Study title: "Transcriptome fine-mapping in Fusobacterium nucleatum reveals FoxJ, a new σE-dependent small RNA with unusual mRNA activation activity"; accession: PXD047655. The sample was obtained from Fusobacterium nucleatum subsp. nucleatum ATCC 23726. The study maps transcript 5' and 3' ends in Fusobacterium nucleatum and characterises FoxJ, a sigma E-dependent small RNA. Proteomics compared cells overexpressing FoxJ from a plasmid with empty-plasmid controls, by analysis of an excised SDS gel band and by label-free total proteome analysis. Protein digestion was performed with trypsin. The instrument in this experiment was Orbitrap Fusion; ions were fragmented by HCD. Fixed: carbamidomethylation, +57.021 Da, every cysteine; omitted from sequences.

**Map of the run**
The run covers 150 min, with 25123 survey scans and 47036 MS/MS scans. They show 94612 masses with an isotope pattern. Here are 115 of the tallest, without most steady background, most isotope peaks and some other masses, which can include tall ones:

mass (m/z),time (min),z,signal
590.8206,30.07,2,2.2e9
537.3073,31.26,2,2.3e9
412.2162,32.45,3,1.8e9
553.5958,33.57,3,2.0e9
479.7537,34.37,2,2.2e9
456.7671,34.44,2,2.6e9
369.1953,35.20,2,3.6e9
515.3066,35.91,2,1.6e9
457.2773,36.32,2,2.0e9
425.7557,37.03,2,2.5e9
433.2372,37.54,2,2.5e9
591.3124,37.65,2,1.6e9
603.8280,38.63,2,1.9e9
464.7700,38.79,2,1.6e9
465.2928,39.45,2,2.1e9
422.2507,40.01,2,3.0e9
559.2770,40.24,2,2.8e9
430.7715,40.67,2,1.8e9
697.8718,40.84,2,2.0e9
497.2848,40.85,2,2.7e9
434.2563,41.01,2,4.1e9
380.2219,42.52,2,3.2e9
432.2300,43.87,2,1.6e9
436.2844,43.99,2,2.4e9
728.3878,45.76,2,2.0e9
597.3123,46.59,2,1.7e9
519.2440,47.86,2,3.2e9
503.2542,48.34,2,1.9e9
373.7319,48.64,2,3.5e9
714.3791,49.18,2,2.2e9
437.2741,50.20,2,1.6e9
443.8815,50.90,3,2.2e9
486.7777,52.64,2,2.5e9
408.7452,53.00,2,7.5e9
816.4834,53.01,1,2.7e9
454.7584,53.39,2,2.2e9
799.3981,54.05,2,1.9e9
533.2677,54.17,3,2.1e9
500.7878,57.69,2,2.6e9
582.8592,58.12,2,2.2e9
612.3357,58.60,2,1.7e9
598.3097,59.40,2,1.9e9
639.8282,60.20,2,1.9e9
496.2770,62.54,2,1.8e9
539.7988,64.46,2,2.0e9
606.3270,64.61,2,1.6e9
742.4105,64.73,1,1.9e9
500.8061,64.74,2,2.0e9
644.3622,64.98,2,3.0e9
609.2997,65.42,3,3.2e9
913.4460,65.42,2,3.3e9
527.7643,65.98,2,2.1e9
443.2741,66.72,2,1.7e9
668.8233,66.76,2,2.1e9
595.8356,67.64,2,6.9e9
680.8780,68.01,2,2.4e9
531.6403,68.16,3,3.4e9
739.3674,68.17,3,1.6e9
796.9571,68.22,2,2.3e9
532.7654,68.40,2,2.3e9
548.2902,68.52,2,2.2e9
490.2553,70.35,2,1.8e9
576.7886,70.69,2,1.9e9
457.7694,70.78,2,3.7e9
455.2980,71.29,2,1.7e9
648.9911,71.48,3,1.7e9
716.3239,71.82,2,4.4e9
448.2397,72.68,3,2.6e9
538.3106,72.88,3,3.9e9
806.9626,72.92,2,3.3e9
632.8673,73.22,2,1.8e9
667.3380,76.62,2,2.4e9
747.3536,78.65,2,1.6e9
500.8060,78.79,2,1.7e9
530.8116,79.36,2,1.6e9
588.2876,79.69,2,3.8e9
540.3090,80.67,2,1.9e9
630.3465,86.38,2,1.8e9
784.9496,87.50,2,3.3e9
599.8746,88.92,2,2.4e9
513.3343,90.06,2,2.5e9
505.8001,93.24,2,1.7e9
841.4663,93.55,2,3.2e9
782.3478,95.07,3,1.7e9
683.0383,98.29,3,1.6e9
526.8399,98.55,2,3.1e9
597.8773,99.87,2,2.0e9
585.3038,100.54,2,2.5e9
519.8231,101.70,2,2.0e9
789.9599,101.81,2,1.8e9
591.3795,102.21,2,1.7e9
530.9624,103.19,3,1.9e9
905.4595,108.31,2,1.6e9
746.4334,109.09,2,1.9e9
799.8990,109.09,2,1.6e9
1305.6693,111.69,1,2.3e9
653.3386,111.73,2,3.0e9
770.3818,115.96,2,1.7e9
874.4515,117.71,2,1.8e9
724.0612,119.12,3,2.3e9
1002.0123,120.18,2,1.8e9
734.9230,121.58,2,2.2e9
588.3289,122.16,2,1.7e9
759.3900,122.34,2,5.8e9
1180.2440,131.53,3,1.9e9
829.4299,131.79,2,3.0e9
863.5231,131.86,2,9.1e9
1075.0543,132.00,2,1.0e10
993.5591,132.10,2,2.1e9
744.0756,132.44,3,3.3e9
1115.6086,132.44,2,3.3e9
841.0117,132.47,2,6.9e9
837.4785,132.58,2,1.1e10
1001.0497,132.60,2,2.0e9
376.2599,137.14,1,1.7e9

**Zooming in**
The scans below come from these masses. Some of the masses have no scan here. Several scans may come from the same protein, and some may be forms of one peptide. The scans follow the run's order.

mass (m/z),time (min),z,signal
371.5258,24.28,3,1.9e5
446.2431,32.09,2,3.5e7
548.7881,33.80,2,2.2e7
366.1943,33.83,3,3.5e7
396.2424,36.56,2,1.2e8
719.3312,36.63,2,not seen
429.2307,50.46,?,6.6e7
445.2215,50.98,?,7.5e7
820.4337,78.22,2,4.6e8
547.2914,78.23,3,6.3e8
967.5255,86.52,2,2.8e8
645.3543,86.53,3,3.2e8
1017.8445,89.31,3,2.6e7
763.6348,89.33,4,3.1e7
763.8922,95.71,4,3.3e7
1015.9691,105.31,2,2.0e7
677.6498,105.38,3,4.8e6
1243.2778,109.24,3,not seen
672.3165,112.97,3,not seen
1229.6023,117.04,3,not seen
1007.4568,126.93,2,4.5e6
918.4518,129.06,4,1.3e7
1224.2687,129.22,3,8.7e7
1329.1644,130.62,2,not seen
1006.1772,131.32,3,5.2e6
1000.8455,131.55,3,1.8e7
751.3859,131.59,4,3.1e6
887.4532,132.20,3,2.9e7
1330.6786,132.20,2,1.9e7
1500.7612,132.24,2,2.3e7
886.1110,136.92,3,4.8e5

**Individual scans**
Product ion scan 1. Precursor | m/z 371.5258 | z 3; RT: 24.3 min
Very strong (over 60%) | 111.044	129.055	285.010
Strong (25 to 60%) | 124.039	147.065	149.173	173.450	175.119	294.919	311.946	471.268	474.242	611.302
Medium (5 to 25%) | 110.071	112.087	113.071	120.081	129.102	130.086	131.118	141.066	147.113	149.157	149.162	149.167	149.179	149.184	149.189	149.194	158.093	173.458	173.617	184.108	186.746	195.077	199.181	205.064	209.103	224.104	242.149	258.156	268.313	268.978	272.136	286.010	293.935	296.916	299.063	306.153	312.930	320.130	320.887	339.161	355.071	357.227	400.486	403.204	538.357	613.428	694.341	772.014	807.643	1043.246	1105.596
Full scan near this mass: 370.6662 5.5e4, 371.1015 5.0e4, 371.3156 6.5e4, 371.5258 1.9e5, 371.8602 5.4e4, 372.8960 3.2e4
What each peak is:
175.119 → y1 +R
403.204 → y3 +NN
474.242 → y4 +A
611.302 → y5 +H
306.153 → y5(2+)
158.093 → y1-NH3
272.136 → y2-NH3
694.341 → y6-CH4SO
199.181 → a2
110.071 → Imm-H
112.087 → Imm-R-NH3
Proposed peptide: ILQM[Oxidation]HANNR
Est. probability: 0.95
Lower-ranked matches: none close

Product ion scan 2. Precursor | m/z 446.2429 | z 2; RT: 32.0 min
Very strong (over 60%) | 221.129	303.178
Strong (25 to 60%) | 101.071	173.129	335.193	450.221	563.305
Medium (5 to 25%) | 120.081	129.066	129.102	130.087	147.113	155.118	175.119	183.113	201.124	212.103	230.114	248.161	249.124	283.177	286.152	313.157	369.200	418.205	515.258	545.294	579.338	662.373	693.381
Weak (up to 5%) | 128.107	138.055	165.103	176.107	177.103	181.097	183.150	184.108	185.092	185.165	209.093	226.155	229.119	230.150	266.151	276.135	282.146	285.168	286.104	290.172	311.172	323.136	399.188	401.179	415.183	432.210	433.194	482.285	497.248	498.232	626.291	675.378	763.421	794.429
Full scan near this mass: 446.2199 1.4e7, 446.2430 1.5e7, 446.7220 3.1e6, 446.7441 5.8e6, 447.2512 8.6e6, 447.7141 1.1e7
What each peak is:
147.113 → y1 +K
248.161 → y2 +T
335.193 → y3 +S
450.221 → y4 +N[Deamidated]
563.305 → y5 +L
662.373 → y6 +V
763.421 → y7 +T
129.066 → b2 +GA
230.114 → b3 +T
129.102 → y1-H2O
130.087 → y1-NH3
230.150 → y2-H2O
432.210 → y4-H2O
433.194 → y4-NH3
545.294 → y5-H2O
212.103 → b3-H2O
311.172 → b4-H2O
101.071 → a2
Proposed peptide: GATVLN[Deamidated]STK
Est. probability: 0.99
Lower-ranked matches: none close

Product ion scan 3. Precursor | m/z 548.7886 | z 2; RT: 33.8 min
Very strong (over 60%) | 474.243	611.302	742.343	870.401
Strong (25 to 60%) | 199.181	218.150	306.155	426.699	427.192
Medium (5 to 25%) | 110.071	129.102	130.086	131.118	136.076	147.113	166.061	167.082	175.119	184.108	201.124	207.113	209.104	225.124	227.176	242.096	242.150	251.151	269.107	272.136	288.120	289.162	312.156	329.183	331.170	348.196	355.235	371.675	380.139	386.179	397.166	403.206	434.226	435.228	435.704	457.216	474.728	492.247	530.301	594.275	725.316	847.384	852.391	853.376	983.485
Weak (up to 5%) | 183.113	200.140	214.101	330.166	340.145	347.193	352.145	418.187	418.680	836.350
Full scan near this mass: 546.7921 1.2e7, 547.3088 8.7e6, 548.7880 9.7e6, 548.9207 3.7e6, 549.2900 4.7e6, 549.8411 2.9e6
Compared with scan 1, the neutral mass is about 15.99 Da lighter. Recurring here: that scan's y1, y3, y4, y5 and y5(2+).
What each peak is:
175.119 → y1 +R
289.162 → y2 +N
403.206 → y3 +N
474.243 → y4 +A
611.302 → y5 +H
306.155 → y5(2+)
742.343 → y6 +M
371.675 → y6(2+)
870.401 → y7 +Q
435.704 → y7(2+)
983.485 → y8 +L
492.247 → y8(2+)
227.176 → b2 +IL
355.235 → b3 +Q
272.136 → y2-NH3
386.179 → y3-NH3
457.216 → y4-NH3
594.275 → y5-NH3
725.316 → y6-NH3
853.376 → y7-NH3
427.192 → y7-NH3(2+)
199.181 → a2
209.104 → int. HA
242.150 → int. LQ
269.107 → int. MH
340.145 → int. MHA
397.166 → int. QMH
110.071 → Imm-H
Proposed peptide: ILQMHANNR
Est. probability: 0.99
Lower-ranked matches: none close

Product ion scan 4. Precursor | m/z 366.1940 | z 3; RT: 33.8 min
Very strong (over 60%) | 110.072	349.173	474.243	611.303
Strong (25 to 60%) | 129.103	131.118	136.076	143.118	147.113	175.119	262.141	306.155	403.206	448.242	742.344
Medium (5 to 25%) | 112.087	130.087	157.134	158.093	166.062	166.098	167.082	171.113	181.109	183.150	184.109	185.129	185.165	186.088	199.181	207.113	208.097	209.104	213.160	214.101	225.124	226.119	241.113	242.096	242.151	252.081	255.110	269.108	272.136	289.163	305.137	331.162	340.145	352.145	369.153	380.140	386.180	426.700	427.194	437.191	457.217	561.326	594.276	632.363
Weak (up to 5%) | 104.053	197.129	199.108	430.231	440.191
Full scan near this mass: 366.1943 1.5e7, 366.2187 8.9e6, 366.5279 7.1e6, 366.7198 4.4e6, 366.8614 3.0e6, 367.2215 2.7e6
Same neutral mass as scan 3, at another charge and at about the same time. The peaks in common include that scan's y1, y2, y3, y4, y5, y5(2+) and y6.
What each peak is:
175.119 → y1 +R
289.163 → y2 +N
403.206 → y3 +N
474.243 → y4 +A
611.303 → y5 +H
306.155 → y5(2+)
742.344 → y6 +M
158.093 → y1-NH3
272.136 → y2-NH3
386.180 → y3-NH3
457.217 → y4-NH3
594.276 → y5-NH3
427.194 → y7-NH3(2+)
199.181 → a2
181.109 → int. HA-CO
186.088 → int. AN
209.104 → int. HA
241.113 → int. MH-CO
242.151 → int. LQ
269.108 → int. MH
340.145 → int. MHA
437.191 → int. HANN
104.053 → Imm-M
110.072 → Imm-H
112.087 → Imm-R-NH3
Proposed peptide: ILQMHANNR
Est. probability: 0.98
Lower-ranked matches: none close

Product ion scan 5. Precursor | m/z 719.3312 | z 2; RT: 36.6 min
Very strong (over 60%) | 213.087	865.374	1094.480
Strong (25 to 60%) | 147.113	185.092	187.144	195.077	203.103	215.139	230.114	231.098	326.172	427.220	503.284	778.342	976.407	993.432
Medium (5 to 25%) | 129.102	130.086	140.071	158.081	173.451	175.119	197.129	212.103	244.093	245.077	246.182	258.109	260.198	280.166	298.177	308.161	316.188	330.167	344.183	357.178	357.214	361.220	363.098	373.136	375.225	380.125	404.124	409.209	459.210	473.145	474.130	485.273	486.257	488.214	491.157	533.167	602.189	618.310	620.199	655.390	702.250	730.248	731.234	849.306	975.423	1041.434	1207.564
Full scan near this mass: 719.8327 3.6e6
What each peak is:
147.113 → y1 +K
246.182 → y2 +V
375.225 → y3 +E
503.284 → y4 +Q
618.310 → y5 +D
778.342 → y6 +C
865.374 → y7 +S
993.432 → y8 +Q
1094.480 → y9 +T
1207.564 → y10 +I
231.098 → b2 +ET
344.183 → b3 +I
129.102 → y1-H2O
130.086 → y1-NH3
357.214 → y3-H2O
485.273 → y4-H2O
486.257 → y4-NH3
975.423 → y8-H2O
976.407 → y8-NH3
488.214 → y8-H2O(2+)
213.087 → b2-H2O
326.172 → b3-H2O
427.220 → b4-H2O
203.103 → a2
316.188 → a3
187.144 → int. TI-CO
197.129 → int. TI-H2O
212.103 → int. TQ-H2O
215.139 → int. TI
230.114 → int. TQ
244.093 → int. DQ
258.109 → int. QE
357.178 → int. QEV
363.098 → int. SCD
373.136 → int. DQE
404.124 → int. CDQ
491.157 → int. QSCD
533.167 → int. CDQE
Proposed peptide: ETITQSCDQEVK
Est. probability: 0.99
Lower-ranked matches: none close

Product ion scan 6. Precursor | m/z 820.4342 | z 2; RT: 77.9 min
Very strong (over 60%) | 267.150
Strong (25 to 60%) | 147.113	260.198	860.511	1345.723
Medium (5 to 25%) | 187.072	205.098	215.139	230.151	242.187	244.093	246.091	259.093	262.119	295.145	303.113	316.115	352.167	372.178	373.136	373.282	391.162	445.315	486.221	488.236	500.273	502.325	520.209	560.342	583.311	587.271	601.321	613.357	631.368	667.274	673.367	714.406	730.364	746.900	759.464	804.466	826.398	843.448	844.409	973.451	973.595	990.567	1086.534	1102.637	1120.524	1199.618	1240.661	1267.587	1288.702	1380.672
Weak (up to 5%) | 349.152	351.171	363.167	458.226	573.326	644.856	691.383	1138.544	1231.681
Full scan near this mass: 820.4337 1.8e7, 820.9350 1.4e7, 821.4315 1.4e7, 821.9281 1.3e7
What each peak is:
147.113 → y1 +K
260.198 → y2 +I
373.282 → y3 +I
502.325 → y4 +E
631.368 → y5 +E
759.464 → y6 +K
860.511 → y7 +T
973.595 → y8 +I
1102.637 → y9 +E
1231.681 → y10 +E
1288.702 → y11 +G
644.856 → y11(2+)
1345.723 → y12 +G
673.367 → y12(2+)
746.900 → y13(2+) +F
295.145 → b2 +FF
352.167 → b3 +G
667.274 → b6 +GEE
1138.544 → b10
1267.587 → b11 +E
1380.672 → b12 +I
242.187 → y2-H2O
613.357 → y5-H2O
1120.524 → b10-H2O
267.150 → a2
187.072 → int. GE
205.098 → int. FG
215.139 → int. IT
230.151 → int. TK
244.093 → int. GGE
259.093 → int. EE
262.119 → int. FGG
316.115 → int. GEE
372.178 → int. EEI
373.136 → int. GGEE
391.162 → int. FGGE
488.236 → int. TKEE
500.273 → int. KEEI
Proposed peptide: FFGGEEITKEEIIK
Est. probability: 0.99
Lower-ranked matches: none close

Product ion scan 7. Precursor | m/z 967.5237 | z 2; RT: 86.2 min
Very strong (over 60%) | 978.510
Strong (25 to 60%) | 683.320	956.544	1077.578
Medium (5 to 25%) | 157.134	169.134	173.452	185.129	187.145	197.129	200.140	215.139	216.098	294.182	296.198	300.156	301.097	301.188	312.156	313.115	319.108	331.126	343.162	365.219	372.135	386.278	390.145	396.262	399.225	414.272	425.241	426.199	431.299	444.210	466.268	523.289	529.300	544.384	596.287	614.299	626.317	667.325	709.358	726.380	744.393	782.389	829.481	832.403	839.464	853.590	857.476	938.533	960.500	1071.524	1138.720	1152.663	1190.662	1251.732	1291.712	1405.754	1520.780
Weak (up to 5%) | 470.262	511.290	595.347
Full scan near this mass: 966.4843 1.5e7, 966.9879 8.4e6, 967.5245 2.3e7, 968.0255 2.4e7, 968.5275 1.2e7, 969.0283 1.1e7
What each peak is:
294.182 → y2 +FK
365.219 → y3 +A
466.268 → y4 +T
523.289 → y5 +G
683.320 → y6 +C
782.389 → y7 +V
978.510 → y9 +PV
1077.578 → y10 +V
1190.662 → y11 +I
1291.712 → y12 +T
1405.754 → y13 +N
1520.780 → y14 +D
200.140 → b2 +KA
301.188 → b3 +T
414.272 → b4 +I
529.300 → b5 +D
744.393 → b7 +NT
857.476 → b8 +I
956.544 → b9 +V
1152.663 → b11 +PV
1251.732 → b12 +V
960.500 → y9-H2O
396.262 → b4-H2O
511.290 → b5-H2O
626.317 → b6-NH3
726.380 → b7-H2O
839.464 → b8-H2O
938.533 → b9-H2O
470.262 → b9-NH3(2+)
386.278 → a4
829.481 → a8
169.134 → int. VP-CO
187.145 → int. TI-CO
197.129 → int. VP
215.139 → int. TI
216.098 → int. NT
296.198 → int. VPV
301.097 → int. CGT-H2O
313.115 → int. DNT-H2O
319.108 → int. CGT
331.126 → int. DNT
343.162 → int. IDN
390.145 → int. CGTA
444.210 → int. TIDN
614.299 → int. PVVCGT
Proposed peptide: KATIDNTIVPVVCGTAFK
Est. probability: 0.99
Lower-ranked matches: none close

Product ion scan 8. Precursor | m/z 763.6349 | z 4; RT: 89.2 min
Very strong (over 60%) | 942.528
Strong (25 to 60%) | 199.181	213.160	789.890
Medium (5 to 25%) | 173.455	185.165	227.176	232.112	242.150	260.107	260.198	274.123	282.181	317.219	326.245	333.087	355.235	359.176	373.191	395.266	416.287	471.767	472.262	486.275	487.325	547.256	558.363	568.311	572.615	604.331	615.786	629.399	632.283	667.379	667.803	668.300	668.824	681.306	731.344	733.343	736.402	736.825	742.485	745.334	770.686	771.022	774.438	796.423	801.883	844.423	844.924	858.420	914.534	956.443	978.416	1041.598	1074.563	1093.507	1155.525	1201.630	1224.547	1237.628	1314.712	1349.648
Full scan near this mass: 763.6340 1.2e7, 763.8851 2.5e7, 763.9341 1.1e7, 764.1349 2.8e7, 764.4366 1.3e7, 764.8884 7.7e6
What each peak is:
260.198 → y2 +LK
317.219 → y3 +G
416.287 → y4 +V
487.325 → y5 +A
558.363 → y6 +A
629.399 → y7 +A
742.485 → y8 +I
914.534 → y10 +GD
1074.563 → y11 +C
1237.628 → y12 +Y
227.176 → b2 +IL
355.235 → b3 +Q
486.275 → b4 +M
668.824 → b11(2+)
789.890 → b13(2+) +IE
858.420 → b14(2+) +H
572.615 → b14(3+)
1155.525 → b19(2+)
770.686 → b19(3+)
199.181 → a2
242.150 → int. AAV
333.087 → int. CGD
373.191 → int. LQM
771.022 → b19(3+) M+1
Proposed peptide: ILQMHANNREEIEHVYCGDIAAAVGLK
Est. probability: 0.99
Lower-ranked matches: none close
Probable second peptide in the scan: VIICVPAGITQVEK, 2+, precursor 763.94. Ions: b2 213.160, b3 326.245, y5 604.331, y7 774.438, y9 942.528, y10 1041.598, y11 1201.630, y12 1314.712

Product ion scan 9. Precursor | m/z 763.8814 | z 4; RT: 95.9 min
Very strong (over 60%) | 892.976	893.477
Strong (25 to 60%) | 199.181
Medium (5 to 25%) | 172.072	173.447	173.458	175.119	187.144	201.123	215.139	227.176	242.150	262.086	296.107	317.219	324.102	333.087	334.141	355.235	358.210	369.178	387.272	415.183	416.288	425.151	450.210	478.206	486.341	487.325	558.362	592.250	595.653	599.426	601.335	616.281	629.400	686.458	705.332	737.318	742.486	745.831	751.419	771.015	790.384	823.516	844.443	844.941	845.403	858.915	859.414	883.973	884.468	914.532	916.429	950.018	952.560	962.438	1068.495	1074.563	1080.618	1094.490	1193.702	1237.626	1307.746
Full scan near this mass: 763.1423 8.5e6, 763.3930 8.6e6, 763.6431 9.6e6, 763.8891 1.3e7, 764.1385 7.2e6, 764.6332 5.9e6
What each peak is:
317.219 → y3 +GLK
416.288 → y4 +V
487.325 → y5 +A
558.362 → y6 +A
629.400 → y7 +A
742.486 → y8 +I
914.532 → y10 +GD
1074.563 → y11 +C
1237.626 → y12 +Y
227.176 → b2 +IL
355.235 → b3 +Q
790.384 → b13(2+)
858.915 → b14(2+) +H
771.015 → b19(3+)
199.181 → a2
242.150 → int. AAV
333.087 → int. CGD
859.414 → b14(2+) M+1
Proposed peptide: ILQMHANN[Deamidated]REEIEHVYCGDIAAAVGLK
Est. probability: 0.50
Lower-ranked matches: ILQMHAN[Deamidated]NREEIEHVYCGDIAAAVGLK (prob. 0.40)
These differ only in where the modification sits.

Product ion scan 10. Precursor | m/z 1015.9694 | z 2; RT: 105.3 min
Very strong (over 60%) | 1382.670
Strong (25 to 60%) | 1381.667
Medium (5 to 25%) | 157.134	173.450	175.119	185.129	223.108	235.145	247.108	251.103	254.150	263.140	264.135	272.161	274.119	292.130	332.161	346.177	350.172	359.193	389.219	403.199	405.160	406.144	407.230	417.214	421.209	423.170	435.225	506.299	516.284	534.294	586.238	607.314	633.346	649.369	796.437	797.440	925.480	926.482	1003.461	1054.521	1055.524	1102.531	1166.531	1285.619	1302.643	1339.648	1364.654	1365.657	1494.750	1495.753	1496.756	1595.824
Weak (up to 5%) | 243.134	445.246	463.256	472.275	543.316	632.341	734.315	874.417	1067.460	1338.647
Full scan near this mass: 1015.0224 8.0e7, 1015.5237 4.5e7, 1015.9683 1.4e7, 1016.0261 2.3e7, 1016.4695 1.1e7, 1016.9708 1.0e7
What each peak is:
607.314 → y5
1067.460 → y9
1166.531 → y10 +V
292.130 → b2 +QY
423.170 → b3 +M
359.193 → y3-CH4SO
472.275 → y4-CH4SO
543.316 → y5-CH4SO
874.417 → y8-CH4SO
1003.461 → y9-CH4SO
1102.531 → y10-CH4SO
1302.643 → y12-CH4SO
274.119 → b2-H2O
405.160 → b3-H2O
406.144 → b3-NH3
734.315 → b6-H2O
264.135 → a2
Proposed peptide: QYMLESIVETDDALM[Oxidation]EK
Est. probability: 0.90
Lower-ranked matches: none close
Probable second peptide in the scan: ALSYVIPTEEEFPYTIR, 2+, precursor 1014.52. Ions: y1 175.119, b2 185.129, b3 272.161, b4 435.225, b5 534.294, y5 649.369, y6 796.437, y7 925.480, y8 1054.521, y11 1381.667, y12 1494.750

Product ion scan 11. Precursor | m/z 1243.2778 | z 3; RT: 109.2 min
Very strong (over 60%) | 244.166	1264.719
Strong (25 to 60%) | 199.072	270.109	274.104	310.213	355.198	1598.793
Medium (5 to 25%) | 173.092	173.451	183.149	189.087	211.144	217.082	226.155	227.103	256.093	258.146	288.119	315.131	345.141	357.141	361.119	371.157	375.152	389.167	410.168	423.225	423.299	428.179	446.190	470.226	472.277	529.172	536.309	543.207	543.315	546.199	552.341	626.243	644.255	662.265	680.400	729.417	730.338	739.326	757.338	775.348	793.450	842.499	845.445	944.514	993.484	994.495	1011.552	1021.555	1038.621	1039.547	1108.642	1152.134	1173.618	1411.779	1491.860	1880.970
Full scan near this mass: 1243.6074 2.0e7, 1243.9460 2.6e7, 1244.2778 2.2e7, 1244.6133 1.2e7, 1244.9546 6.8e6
What each peak is: nothing assigned
Proposed peptide: unidentified

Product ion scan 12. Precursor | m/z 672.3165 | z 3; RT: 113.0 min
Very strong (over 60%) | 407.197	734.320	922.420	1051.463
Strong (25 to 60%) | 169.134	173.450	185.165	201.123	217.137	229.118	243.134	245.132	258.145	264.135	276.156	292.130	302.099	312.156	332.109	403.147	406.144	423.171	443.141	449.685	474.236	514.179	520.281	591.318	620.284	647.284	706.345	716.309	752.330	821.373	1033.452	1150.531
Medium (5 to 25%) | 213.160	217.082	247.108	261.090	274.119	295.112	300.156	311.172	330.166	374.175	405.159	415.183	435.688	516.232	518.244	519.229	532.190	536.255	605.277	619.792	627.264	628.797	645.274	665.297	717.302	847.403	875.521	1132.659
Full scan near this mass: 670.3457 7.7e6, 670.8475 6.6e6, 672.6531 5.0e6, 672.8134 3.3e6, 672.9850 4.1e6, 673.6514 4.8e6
Relative to scan 10, the neutral mass is about 16.00 Da lighter. Recurring here: scan 10's b2 and b3. Moved by the same mass: that scan's y5 to 591.318, y9 to 1051.463, y10 to 1150.531.
What each peak is:
276.156 → y2 +EK
407.197 → y3 +M
520.281 → y4 +L
591.318 → y5 +A
706.345 → y6 +D
821.373 → y7 +D
922.420 → y8 +T
1051.463 → y9 +E
1150.531 → y10 +V
292.130 → b2 +QY
423.171 → b3 +M
536.255 → b4 +L
665.297 → b5 +E
752.330 → b6 +S
258.145 → y2-H2O
1033.452 → y9-H2O
274.119 → b2-H2O
405.159 → b3-H2O
406.144 → b3-NH3
518.244 → b4-H2O
519.229 → b4-NH3
647.284 → b5-H2O
734.320 → b6-H2O
847.403 → b7-H2O
264.135 → a2
185.165 → int. IV-CO
201.123 → int. SI
213.160 → int. IV
217.082 → int. ES
217.137 → int. ML-CO
229.118 → int. VE
243.134 → int. LE
245.132 → int. ML
261.090 → int. ME
295.112 → int. YM
300.156 → int. DAL
302.099 → int. DDA
312.156 → int. LES-H2O
330.166 → int. LES
332.109 → int. TDD
374.175 → int. MLE
403.147 → int. TDDA
415.183 → int. DDAL
Proposed peptide: QYMLESIVETDDALMEK
Est. probability: 0.99
Lower-ranked matches: none close

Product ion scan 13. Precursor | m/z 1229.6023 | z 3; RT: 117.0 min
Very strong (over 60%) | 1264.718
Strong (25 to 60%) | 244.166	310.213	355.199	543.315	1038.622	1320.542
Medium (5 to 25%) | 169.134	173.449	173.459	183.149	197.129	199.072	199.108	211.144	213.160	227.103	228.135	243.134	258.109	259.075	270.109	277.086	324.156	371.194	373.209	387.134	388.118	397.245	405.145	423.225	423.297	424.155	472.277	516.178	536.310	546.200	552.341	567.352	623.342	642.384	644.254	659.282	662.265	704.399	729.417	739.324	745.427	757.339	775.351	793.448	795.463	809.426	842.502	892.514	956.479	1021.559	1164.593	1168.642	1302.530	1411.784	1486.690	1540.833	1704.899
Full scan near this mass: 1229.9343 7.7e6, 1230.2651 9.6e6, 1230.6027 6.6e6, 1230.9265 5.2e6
What each peak is:
244.166 → y2 +PK
373.209 → y3 +E
472.277 → y4 +V
543.315 → y5 +A
642.384 → y6 +V
729.417 → y7 +S
842.502 → y8 +I
1038.622 → y10 +PV
1264.718 → y12 +PE
1411.784 → y13 +F
1540.833 → y14 +E
662.265 → b7
775.351 → b8 +L
1320.542 → b13
355.199 → y3-H2O
199.072 → b2-H2O
270.109 → b3-H2O
644.254 → b7-H2O
757.339 → b8-H2O
1302.530 → b13-H2O
169.134 → int. PV-CO
183.149 → int. PI-CO
197.129 → int. PV
199.108 → int. PE-CO
211.144 → int. PI
213.160 → int. IV
227.103 → int. PE
243.134 → int. LE
258.109 → int. EQ
259.075 → int. M[Oxidation]E-H2O
277.086 → int. M[Oxidation]E
310.213 → int. PIV
324.156 → int. PEP
371.194 → int. LEQ
387.134 → int. EQM[Oxidation]-H2O
397.245 → int. PVIS
405.145 → int. EQM[Oxidation]
423.225 → int. PEPV
423.297 → int. PIVL
424.155 → int. M[Oxidation]EF
536.310 → int. PEPVI
552.341 → int. PIVLE
567.352 → int. PVISVA
623.342 → int. PEPVIS
Proposed peptide: DTATGDTLCAENAPIVLEQM[Oxidation]EFPEPVISVAVEPK
Est. probability: 0.90
Lower-ranked matches: none close

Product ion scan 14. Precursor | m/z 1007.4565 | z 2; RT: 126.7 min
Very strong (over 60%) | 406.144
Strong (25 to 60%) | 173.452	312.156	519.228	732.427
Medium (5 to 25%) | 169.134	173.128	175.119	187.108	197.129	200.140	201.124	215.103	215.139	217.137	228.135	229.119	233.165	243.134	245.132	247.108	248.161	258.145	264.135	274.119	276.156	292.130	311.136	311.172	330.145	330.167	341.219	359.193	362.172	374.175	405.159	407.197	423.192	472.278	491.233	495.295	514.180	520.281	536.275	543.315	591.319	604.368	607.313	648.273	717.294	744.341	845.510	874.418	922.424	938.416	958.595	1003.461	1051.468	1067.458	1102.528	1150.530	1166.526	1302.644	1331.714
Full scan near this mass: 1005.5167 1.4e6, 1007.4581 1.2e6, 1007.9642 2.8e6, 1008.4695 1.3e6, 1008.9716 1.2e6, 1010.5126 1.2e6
Compared with scan 10, the neutral mass is about 17.03 Da lighter. The peaks in common include that scan's y5, y9 and y10. Shifted by that mass: scan 10's b3 to 406.144.
What each peak is:
276.156 → y2 +EK
423.192 → y3 +M[Oxidation]
536.275 → y4 +L
607.313 → y5 +A
938.416 → y8 +TDD
1067.458 → y9 +E
1166.526 → y10 +V
406.144 → b3 +[Gln->pyro-Glu]-QYM
519.228 → b4 +L
648.273 → b5 +E
258.145 → y2-H2O
359.193 → y3-CH4SO
472.278 → y4-CH4SO
543.315 → y5-CH4SO
874.418 → y8-CH4SO
1003.461 → y9-CH4SO
1102.528 → y10-CH4SO
1302.644 → y12-CH4SO
717.294 → b6-H2O
247.108 → a2
491.233 → a4
312.156 → int. LES-H2O
330.167 → int. LES
374.175 → int. MLE
Proposed peptide: [Gln->pyro-Glu]-QYMLESIVETDDALM[Oxidation]EK
Est. probability: 0.99
Lower-ranked matches: none close

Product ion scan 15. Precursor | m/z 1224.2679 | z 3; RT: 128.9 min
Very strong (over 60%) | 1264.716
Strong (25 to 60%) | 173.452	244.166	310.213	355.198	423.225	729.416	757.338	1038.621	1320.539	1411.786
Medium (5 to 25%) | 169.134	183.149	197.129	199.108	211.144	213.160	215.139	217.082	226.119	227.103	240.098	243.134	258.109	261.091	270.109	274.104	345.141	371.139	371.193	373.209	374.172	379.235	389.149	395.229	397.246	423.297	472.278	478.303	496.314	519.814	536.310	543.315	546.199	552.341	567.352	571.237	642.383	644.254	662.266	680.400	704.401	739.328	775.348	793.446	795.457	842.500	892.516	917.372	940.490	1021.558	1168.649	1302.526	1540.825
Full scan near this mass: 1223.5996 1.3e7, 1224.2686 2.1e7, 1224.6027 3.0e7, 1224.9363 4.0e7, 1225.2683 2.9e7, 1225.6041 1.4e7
Against scan 13, the neutral mass is about 16.00 Da lighter. The peaks in common include scan 13's y5, y6, y7, y8, y10, y12, y13 and y14.
What each peak is:
244.166 → y2 +PK
373.209 → y3 +E
472.278 → y4 +V
543.315 → y5 +A
642.383 → y6 +V
729.416 → y7 +S
842.500 → y8 +I
1038.621 → y10 +PV
519.814 → y10(2+)
1264.716 → y12 +PE
1411.786 → y13 +F
1540.825 → y14 +E
217.082 → b2 +DT
662.266 → b7
775.348 → b8 +L
1320.539 → b13
355.198 → y3-H2O
270.109 → b3-H2O
644.254 → b7-H2O
757.338 → b8-H2O
917.372 → b9-H2O
1302.526 → b13-H2O
169.134 → int. PV-CO
183.149 → int. PI-CO
197.129 → int. PV
199.108 → int. PE-CO
211.144 → int. PI
213.160 → int. IV
215.139 → int. TL
227.103 → int. PE
240.098 → int. EQ-H2O
243.134 → int. LE
258.109 → int. EQ
261.091 → int. ME
274.104 → int. TGD
310.213 → int. PIV
345.141 → int. ATGD
371.139 → int. EQM-H2O
371.193 → int. LEQ
374.172 → int. EFP
389.149 → int. EQM
397.246 → int. PVIS
423.225 → int. PEPV
423.297 → int. PIVL
496.314 → int. PVISV
536.310 → int. PEPVI
552.341 → int. PIVLE
567.352 → int. PVISVA
680.400 → int. PIVLEQ
Proposed peptide: DTATGDTLCAENAPIVLEQMEFPEPVISVAVEPK
Est. probability: 0.90
Lower-ranked matches: none close

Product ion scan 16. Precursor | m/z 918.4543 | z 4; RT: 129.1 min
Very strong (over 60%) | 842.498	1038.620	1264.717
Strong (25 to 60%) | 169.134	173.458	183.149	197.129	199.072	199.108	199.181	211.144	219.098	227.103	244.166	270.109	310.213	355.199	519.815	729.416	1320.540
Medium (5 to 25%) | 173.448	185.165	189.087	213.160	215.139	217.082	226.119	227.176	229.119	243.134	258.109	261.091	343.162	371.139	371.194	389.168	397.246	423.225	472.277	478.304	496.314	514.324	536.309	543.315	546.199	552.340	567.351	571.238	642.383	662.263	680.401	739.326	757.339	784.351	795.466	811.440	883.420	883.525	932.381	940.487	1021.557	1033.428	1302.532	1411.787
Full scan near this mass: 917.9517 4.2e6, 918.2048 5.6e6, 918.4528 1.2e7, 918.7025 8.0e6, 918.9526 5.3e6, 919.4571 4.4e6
The same neutral mass as scan 15, at another charge and at about the same time. The peaks in common include that scan's y5, y6, y7, y8, y10, y10(2+), y12 and y13.
What each peak is:
244.166 → y2 +PK
472.277 → y4 +VE
543.315 → y5 +A
642.383 → y6 +V
729.416 → y7 +S
842.498 → y8 +I
1038.620 → y10 +PV
519.815 → y10(2+)
1264.717 → y12 +PE
1411.787 → y13 +F
217.082 → b2 +DT
389.168 → b4 +AT
662.263 → b7 +GDT
1320.540 → b13
355.199 → y3-H2O
199.072 → b2-H2O
270.109 → b3-H2O
757.339 → b8-H2O
1302.532 → b13-H2O
189.087 → a2
169.134 → int. PV-CO
183.149 → int. PI-CO
185.165 → int. IV-CO
197.129 → int. PV
199.108 → int. PE-CO
211.144 → int. PI
213.160 → int. IV
215.139 → int. TL
227.103 → int. PE
229.119 → int. VE
243.134 → int. LE
258.109 → int. EQ
261.091 → int. ME
310.213 → int. PIV
371.194 → int. LEQ
397.246 → int. PVIS
423.225 → int. PEPV
496.314 → int. PVISV
536.309 → int. PEPVI
552.340 → int. PIVLE
567.351 → int. PVISVA
680.401 → int. PIVLEQ
Proposed peptide: DTATGDTLCAENAPIVLEQMEFPEPVISVAVEPK
Est. probability: 0.90
Lower-ranked matches: none close

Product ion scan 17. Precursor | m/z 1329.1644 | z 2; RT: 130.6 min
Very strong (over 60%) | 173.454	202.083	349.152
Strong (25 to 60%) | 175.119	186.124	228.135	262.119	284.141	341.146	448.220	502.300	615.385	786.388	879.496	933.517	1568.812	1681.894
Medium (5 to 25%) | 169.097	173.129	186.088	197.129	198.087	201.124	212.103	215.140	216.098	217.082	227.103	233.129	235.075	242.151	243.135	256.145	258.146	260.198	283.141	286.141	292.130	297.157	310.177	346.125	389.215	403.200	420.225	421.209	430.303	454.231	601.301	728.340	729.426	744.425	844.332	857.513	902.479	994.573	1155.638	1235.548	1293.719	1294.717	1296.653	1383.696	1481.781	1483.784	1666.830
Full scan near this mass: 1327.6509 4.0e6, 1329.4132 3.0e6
What each peak is:
175.119 → y1 +R
389.215 → y3 +VD
502.300 → y4 +I
615.385 → y5 +I
744.425 → y6 +E
857.513 → y7 +L
994.573 → y8 +H
1293.719 → y11 +GEL
1481.781 → y13 +GM
1568.812 → y14 +S
1681.894 → y15 +I
217.082 → b2 +TD
346.125 → b3 +E
844.332 → b8-H2O
258.146 → int. ISG
1294.717 → y11 M+1
Proposed peptide: TDEETGQTIISGMGELHLEIIVDR via the M+1 peak
Est. probability: 0.99
Lower-ranked matches: none close

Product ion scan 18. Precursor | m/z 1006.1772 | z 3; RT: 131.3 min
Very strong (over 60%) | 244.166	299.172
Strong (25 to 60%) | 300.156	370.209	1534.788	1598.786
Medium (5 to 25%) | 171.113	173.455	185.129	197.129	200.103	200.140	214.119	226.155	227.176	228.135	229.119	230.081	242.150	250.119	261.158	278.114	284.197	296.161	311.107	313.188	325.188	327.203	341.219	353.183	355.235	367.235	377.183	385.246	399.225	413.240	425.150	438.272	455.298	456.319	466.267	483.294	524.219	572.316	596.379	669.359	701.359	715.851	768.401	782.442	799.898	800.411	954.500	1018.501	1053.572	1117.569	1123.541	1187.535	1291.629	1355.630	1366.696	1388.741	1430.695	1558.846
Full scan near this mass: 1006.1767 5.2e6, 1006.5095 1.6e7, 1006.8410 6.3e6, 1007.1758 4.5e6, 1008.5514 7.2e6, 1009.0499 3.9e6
What each peak is:
244.166 → y2 +PK
572.316 → y5 +GRD
701.359 → y6 +E
1018.501 → y9 +AM[Oxidation]V
1117.569 → y10 +V
1430.695 → y13 +PTD
715.851 → y13(2+)
1598.786 → y15 +PA
799.898 → y15(2+)
171.113 → b2 +GI
299.172 → b3 +Q
370.209 → b4 +A
483.294 → b5 +L
596.379 → b6 +L
782.442 → b8 +DA
226.155 → y2-H2O
954.500 → y9-CH4SO
1053.572 → y10-CH4SO
1366.696 → y13-CH4SO
1534.788 → y15-CH4SO
353.183 → b4-NH3
466.267 → b5-NH3
455.298 → a5
185.129 → int. AL
200.103 → int. QA
214.119 → int. VN
227.176 → int. LL
229.119 → int. LD
242.150 → int. IQ
250.119 → int. NY-CO
278.114 → int. NY
284.197 → int. AIV
300.156 → int. LDA
311.107 → int. YM[Oxidation]
313.188 → int. IQA
327.203 → int. IVN
377.183 → int. VNY
399.225 → int. DAIV
413.240 → int. ALLD
425.150 → int. NYM[Oxidation]
524.219 → int. VNYM[Oxidation]
Proposed peptide: GIQALLDAIVNYM[Oxidation]PAPTDVAM[Oxidation]VEGRDPK
Est. probability: 0.99
Lower-ranked matches: none close

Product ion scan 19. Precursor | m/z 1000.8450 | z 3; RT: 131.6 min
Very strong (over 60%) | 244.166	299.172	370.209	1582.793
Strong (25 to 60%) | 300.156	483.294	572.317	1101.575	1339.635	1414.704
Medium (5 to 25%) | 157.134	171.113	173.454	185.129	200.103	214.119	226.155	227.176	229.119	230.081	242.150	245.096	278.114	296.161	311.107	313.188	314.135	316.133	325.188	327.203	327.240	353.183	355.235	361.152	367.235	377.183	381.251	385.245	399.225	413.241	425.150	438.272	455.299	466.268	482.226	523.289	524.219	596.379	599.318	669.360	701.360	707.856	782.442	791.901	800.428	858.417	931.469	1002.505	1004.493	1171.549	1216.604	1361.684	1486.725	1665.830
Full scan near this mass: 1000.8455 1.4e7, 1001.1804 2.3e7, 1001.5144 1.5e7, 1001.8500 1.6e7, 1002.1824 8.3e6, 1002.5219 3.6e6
Relative to scan 18, the neutral mass is about 16.00 Da lighter. Shared peaks include scan 18's b3, b4, b5, b6, b8, y2, y5 and y6. Moved by the same mass, divided by the ion's charge: that scan's y9 to 1002.505, y10 to 1101.575, y13 to 1414.704, y13(2+) to 707.856, y15 to 1582.793.
What each peak is:
244.166 → y2 +PK
572.317 → y5 +GRD
701.360 → y6 +E
800.428 → y7 +V
931.469 → y8 +M
1002.505 → y9 +A
1101.575 → y10 +V
1216.604 → y11 +D
1414.704 → y13 +PT
707.856 → y13(2+)
1582.793 → y15 +PA
791.901 → y15(2+)
171.113 → b2 +GI
299.172 → b3 +Q
370.209 → b4 +A
483.294 → b5 +L
596.379 → b6 +L
782.442 → b8 +DA
226.155 → y2-H2O
1665.830 → y16-CH4SO
353.183 → b4-NH3
466.268 → b5-NH3
455.299 → a5
157.134 → int. AL-CO
185.129 → int. AL
200.103 → int. QA
214.119 → int. VN
227.176 → int. LL
229.119 → int. LD
242.150 → int. IQ
245.096 → int. M[Oxidation]P
278.114 → int. NY
300.156 → int. LDA
311.107 → int. YM[Oxidation]
313.188 → int. IQA
314.135 → int. PTD
316.133 → int. M[Oxidation]PA
327.203 → int. IVN
377.183 → int. VNY
399.225 → int. DAIV
413.241 → int. ALLD
425.150 → int. NYM[Oxidation]
482.226 → int. PAPTD
524.219 → int. VNYM[Oxidation]
Proposed peptide: GIQALLDAIVNYM[Oxidation]PAPTDVAMVEGRDPK
Est. probability: 0.99
Lower-ranked matches: none close

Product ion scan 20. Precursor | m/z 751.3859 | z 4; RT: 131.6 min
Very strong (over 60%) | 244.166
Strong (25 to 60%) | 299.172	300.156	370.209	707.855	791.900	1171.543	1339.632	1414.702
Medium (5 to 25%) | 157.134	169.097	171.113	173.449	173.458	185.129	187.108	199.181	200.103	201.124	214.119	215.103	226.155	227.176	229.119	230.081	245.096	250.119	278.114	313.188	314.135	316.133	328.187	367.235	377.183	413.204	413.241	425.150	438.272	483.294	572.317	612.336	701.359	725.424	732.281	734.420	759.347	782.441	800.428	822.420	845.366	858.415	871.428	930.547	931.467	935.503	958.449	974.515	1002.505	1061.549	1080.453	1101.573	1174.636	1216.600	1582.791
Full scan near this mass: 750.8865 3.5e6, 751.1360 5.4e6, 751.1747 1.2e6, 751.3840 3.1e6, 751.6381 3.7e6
What each peak is:
244.166 → y2 +PK
572.317 → y5 +GRD
701.359 → y6 +E
800.428 → y7 +V
931.467 → y8 +M
1002.505 → y9 +A
1101.573 → y10 +V
1216.600 → y11 +D
1414.702 → y13 +PT
707.855 → y13(2+)
1582.791 → y15 +PA
791.900 → y15(2+)
171.113 → b2 +GI
299.172 → b3 +Q
370.209 → b4 +A
483.294 → b5 +L
782.441 → b8 +LDA
226.155 → y2-H2O
157.134 → int. AL-CO
169.097 → int. PA
185.129 → int. AL
187.108 → int. DV-CO
199.181 → int. LL-CO
200.103 → int. QA
201.124 → int. LD-CO
214.119 → int. VN
215.103 → int. DV
227.176 → int. LL
229.119 → int. LD
245.096 → int. M[Oxidation]P
250.119 → int. NY-CO
278.114 → int. NY
300.156 → int. LDA
313.188 → int. IQA
314.135 → int. PTD
316.133 → int. M[Oxidation]PA
377.183 → int. VNY
413.204 → int. PTDV
413.241 → int. ALLD
425.150 → int. NYM[Oxidation]
Proposed peptide: GIQALLDAIVNYM[Oxidation]PAPTDVAMVEGRDPK via the M+2 peak
Est. probability: 0.90
Lower-ranked matches: GIQALLDAIVN[Deamidated]YM[Oxidation]PAPTDVAMVEGRDPK via the M+1 peak (prob. 0.05)
Deamidation and a 13C precursor both add about 1 Da.

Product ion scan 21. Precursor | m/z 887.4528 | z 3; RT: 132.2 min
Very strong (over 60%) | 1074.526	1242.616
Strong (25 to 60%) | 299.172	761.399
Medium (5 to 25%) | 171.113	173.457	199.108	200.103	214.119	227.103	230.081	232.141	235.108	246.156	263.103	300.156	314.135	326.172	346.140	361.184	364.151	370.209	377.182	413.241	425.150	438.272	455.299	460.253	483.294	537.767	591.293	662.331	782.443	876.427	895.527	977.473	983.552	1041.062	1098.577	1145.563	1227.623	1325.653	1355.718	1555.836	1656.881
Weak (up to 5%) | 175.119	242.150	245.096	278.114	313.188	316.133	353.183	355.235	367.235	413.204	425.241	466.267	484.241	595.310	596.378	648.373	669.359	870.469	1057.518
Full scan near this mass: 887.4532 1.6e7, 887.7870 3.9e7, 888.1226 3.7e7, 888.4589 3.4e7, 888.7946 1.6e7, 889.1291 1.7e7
Against scan 19, the neutral mass is about 340.18 Da lighter. The peaks in common include that scan's b2, b3, b4, b5, b6 and b8. Shifted by that mass: scan 19's y5 to 232.141 (y2 here), y6 to 361.184 (y3 here), y7 to 460.253 (y4 here), y8 to 591.293 (y5 here), y9 to 662.331 (y6 here).
What each peak is:
175.119 → y1 +R
232.141 → y2 +G
361.184 → y3 +E
460.253 → y4 +V
591.293 → y5 +M
662.331 → y6 +A
761.399 → y7 +V
876.427 → y8 +D
977.473 → y9 +T
1074.526 → y10 +P
537.767 → y10(2+)
1145.563 → y11 +A
1242.616 → y12 +P
171.113 → b2 +GI
299.172 → b3 +Q
370.209 → b4 +A
483.294 → b5 +L
596.378 → b6 +L
782.443 → b8 +DA
895.527 → b9 +I
1325.653 → y13-CH4SO
353.183 → b4-NH3
466.267 → b5-NH3
455.299 → a5
199.108 → int. PT
200.103 → int. QA
214.119 → int. VN
242.150 → int. IQ
245.096 → int. M[Oxidation]P
278.114 → int. NY
300.156 → int. LDA
313.188 → int. IQA
314.135 → int. PTD
316.133 → int. M[Oxidation]PA
377.182 → int. VNY
413.204 → int. PTDV
413.241 → int. ALLD
425.150 → int. NYM[Oxidation]
484.241 → int. PTDVA
Proposed peptide: GIQALLDAIVNYM[Oxidation]PAPTDVAMVEGR
Est. probability: 0.99
Lower-ranked matches: none close

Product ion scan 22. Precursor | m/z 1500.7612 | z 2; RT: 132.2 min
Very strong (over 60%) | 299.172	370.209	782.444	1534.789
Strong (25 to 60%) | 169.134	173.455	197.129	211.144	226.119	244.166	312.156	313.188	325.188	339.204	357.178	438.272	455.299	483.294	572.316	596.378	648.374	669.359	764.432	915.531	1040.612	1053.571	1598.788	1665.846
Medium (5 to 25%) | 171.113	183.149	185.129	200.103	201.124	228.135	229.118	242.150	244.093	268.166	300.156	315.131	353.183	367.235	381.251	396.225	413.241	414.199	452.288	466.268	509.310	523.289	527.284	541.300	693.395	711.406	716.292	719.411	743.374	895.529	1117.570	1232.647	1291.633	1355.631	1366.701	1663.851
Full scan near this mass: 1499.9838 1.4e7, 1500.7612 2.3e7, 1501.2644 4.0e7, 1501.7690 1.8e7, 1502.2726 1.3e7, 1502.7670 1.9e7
Same neutral mass as scan 19, at another charge. A modification may sit on another residue here, which would move the fragments between the two sites. The peaks in common include scan 19's b2, b3, b4, b5, b6, b8, y2 and y5.
What each peak is:
244.166 → y2 +PK
572.316 → y5 +GRD
1117.570 → y10
1598.788 → y15
171.113 → b2 +GI
299.172 → b3 +Q
370.209 → b4 +A
483.294 → b5 +L
596.378 → b6 +L
711.406 → b7 +D
782.444 → b8 +A
895.529 → b9 +I
1053.571 → y10-CH4SO
1366.701 → y13-CH4SO
1534.789 → y15-CH4SO
353.183 → b4-NH3
466.268 → b5-NH3
693.395 → b7-H2O
764.432 → b8-H2O
455.299 → a5
300.156 → int. LDA
313.188 → int. IQA
413.241 → int. ALLD
Proposed peptide: GIQALLDAIVNYMPAPTDVAM[Oxidation]VEGRDPK
Est. probability: 0.90
Lower-ranked matches: none close

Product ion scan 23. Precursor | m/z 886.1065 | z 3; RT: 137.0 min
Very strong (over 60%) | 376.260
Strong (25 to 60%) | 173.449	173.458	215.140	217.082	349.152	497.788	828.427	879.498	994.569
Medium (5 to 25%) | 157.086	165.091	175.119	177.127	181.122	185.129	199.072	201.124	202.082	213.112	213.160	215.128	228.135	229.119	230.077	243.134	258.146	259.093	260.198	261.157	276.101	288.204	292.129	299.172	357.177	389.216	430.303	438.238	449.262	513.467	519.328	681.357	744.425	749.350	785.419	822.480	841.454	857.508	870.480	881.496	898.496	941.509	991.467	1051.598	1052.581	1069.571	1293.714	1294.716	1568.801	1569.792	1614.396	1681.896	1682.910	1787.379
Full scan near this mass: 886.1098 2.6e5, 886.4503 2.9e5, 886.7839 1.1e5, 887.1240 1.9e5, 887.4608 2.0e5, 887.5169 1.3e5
What each peak is:
175.119 → y1 +R
389.216 → y3 +VD
744.425 → y6 +EII
857.508 → y7 +L
994.569 → y8 +H
497.788 → y8(2+)
1293.714 → y11 +GEL
1568.801 → y14 +SGM
1681.896 → y15 +I
841.454 → y15(2+)
217.082 → b2 +TD
199.072 → b2-H2O
1294.716 → y11 M+1
1569.792 → y14 M+1
1682.910 → y15 M+1
Proposed peptide: TDEETGQTIISGMGELHLEIIVDR
Est. probability: 0.90
Lower-ranked matches: none close

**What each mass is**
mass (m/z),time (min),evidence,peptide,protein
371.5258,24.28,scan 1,ILQM[Oxidation]HANNR,fusA
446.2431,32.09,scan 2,GATVLN[Deamidated]STK,fusA
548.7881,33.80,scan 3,ILQMHANNR,fusA
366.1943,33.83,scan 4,ILQMHANNR,fusA
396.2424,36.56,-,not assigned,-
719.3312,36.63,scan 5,ETITQSCDQEVK,fusA
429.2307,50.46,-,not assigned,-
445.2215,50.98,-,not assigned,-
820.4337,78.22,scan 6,FFGGEEITKEEIIK,fusA
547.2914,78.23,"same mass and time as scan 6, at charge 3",FFGGEEITKEEIIK,fusA
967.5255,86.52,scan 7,KATIDNTIVPVVCGTAFK,fusA
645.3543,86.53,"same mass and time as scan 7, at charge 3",KATIDNTIVPVVCGTAFK,fusA
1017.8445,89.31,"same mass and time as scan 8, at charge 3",ILQMHANNREEIEHVYCGDIAAAVGLK,fusA
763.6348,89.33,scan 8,ILQMHANNREEIEHVYCGDIAAAVGLK,fusA
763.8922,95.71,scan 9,ILQMHANN[Deamidated]REEIEHVYCGDIAAAVGLK (site uncertain),fusA
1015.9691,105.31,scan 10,QYMLESIVETDDALM[Oxidation]EK,fusA
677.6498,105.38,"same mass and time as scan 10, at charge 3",QYMLESIVETDDALM[Oxidation]EK,fusA
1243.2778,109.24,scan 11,not assigned,-
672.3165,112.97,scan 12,QYMLESIVETDDALMEK,fusA
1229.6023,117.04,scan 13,DTATGDTLCAENAPIVLEQM[Oxidation]EFPEPVISVAVEPK,fusA
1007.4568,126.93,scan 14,[Gln->pyro-Glu]-QYMLESIVETDDALM[Oxidation]EK,fusA
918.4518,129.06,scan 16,DTATGDTLCAENAPIVLEQMEFPEPVISVAVEPK,fusA
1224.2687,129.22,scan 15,DTATGDTLCAENAPIVLEQMEFPEPVISVAVEPK,fusA
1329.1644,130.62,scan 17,TDEETGQTIISGMGELHLEIIVDR via the M+1 peak,fusA
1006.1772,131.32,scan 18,GIQALLDAIVNYM[Oxidation]PAPTDVAM[Oxidation]VEGRDPK,fusA
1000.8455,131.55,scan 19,GIQALLDAIVNYM[Oxidation]PAPTDVAMVEGRDPK,fusA
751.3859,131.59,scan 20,GIQALLDAIVNYM[Oxidation]PAPTDVAMVEGRDPK via the M+2 peak,fusA
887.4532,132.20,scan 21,GIQALLDAIVNYM[Oxidation]PAPTDVAMVEGR,fusA
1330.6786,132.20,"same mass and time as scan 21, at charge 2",GIQALLDAIVNYM[Oxidation]PAPTDVAMVEGR,fusA
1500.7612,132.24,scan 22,GIQALLDAIVNYMPAPTDVAM[Oxidation]VEGRDPK,fusA
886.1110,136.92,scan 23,TDEETGQTIISGMGELHLEIIVDR,fusA

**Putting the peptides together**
- Scans 1, 2, 3, 4, 5, 6, 7, 8, 9, 10, 12, 13, 14, 15, 16, 17, 18, 19, 20, 21, 22 and 23: 11 peptides of Elongation factor G (fusA, Q8R602). These scans cover residues 214-244, 248-265, 268-295, 340-348, 357-417, 443-466 and 486-497 of its 693 residues.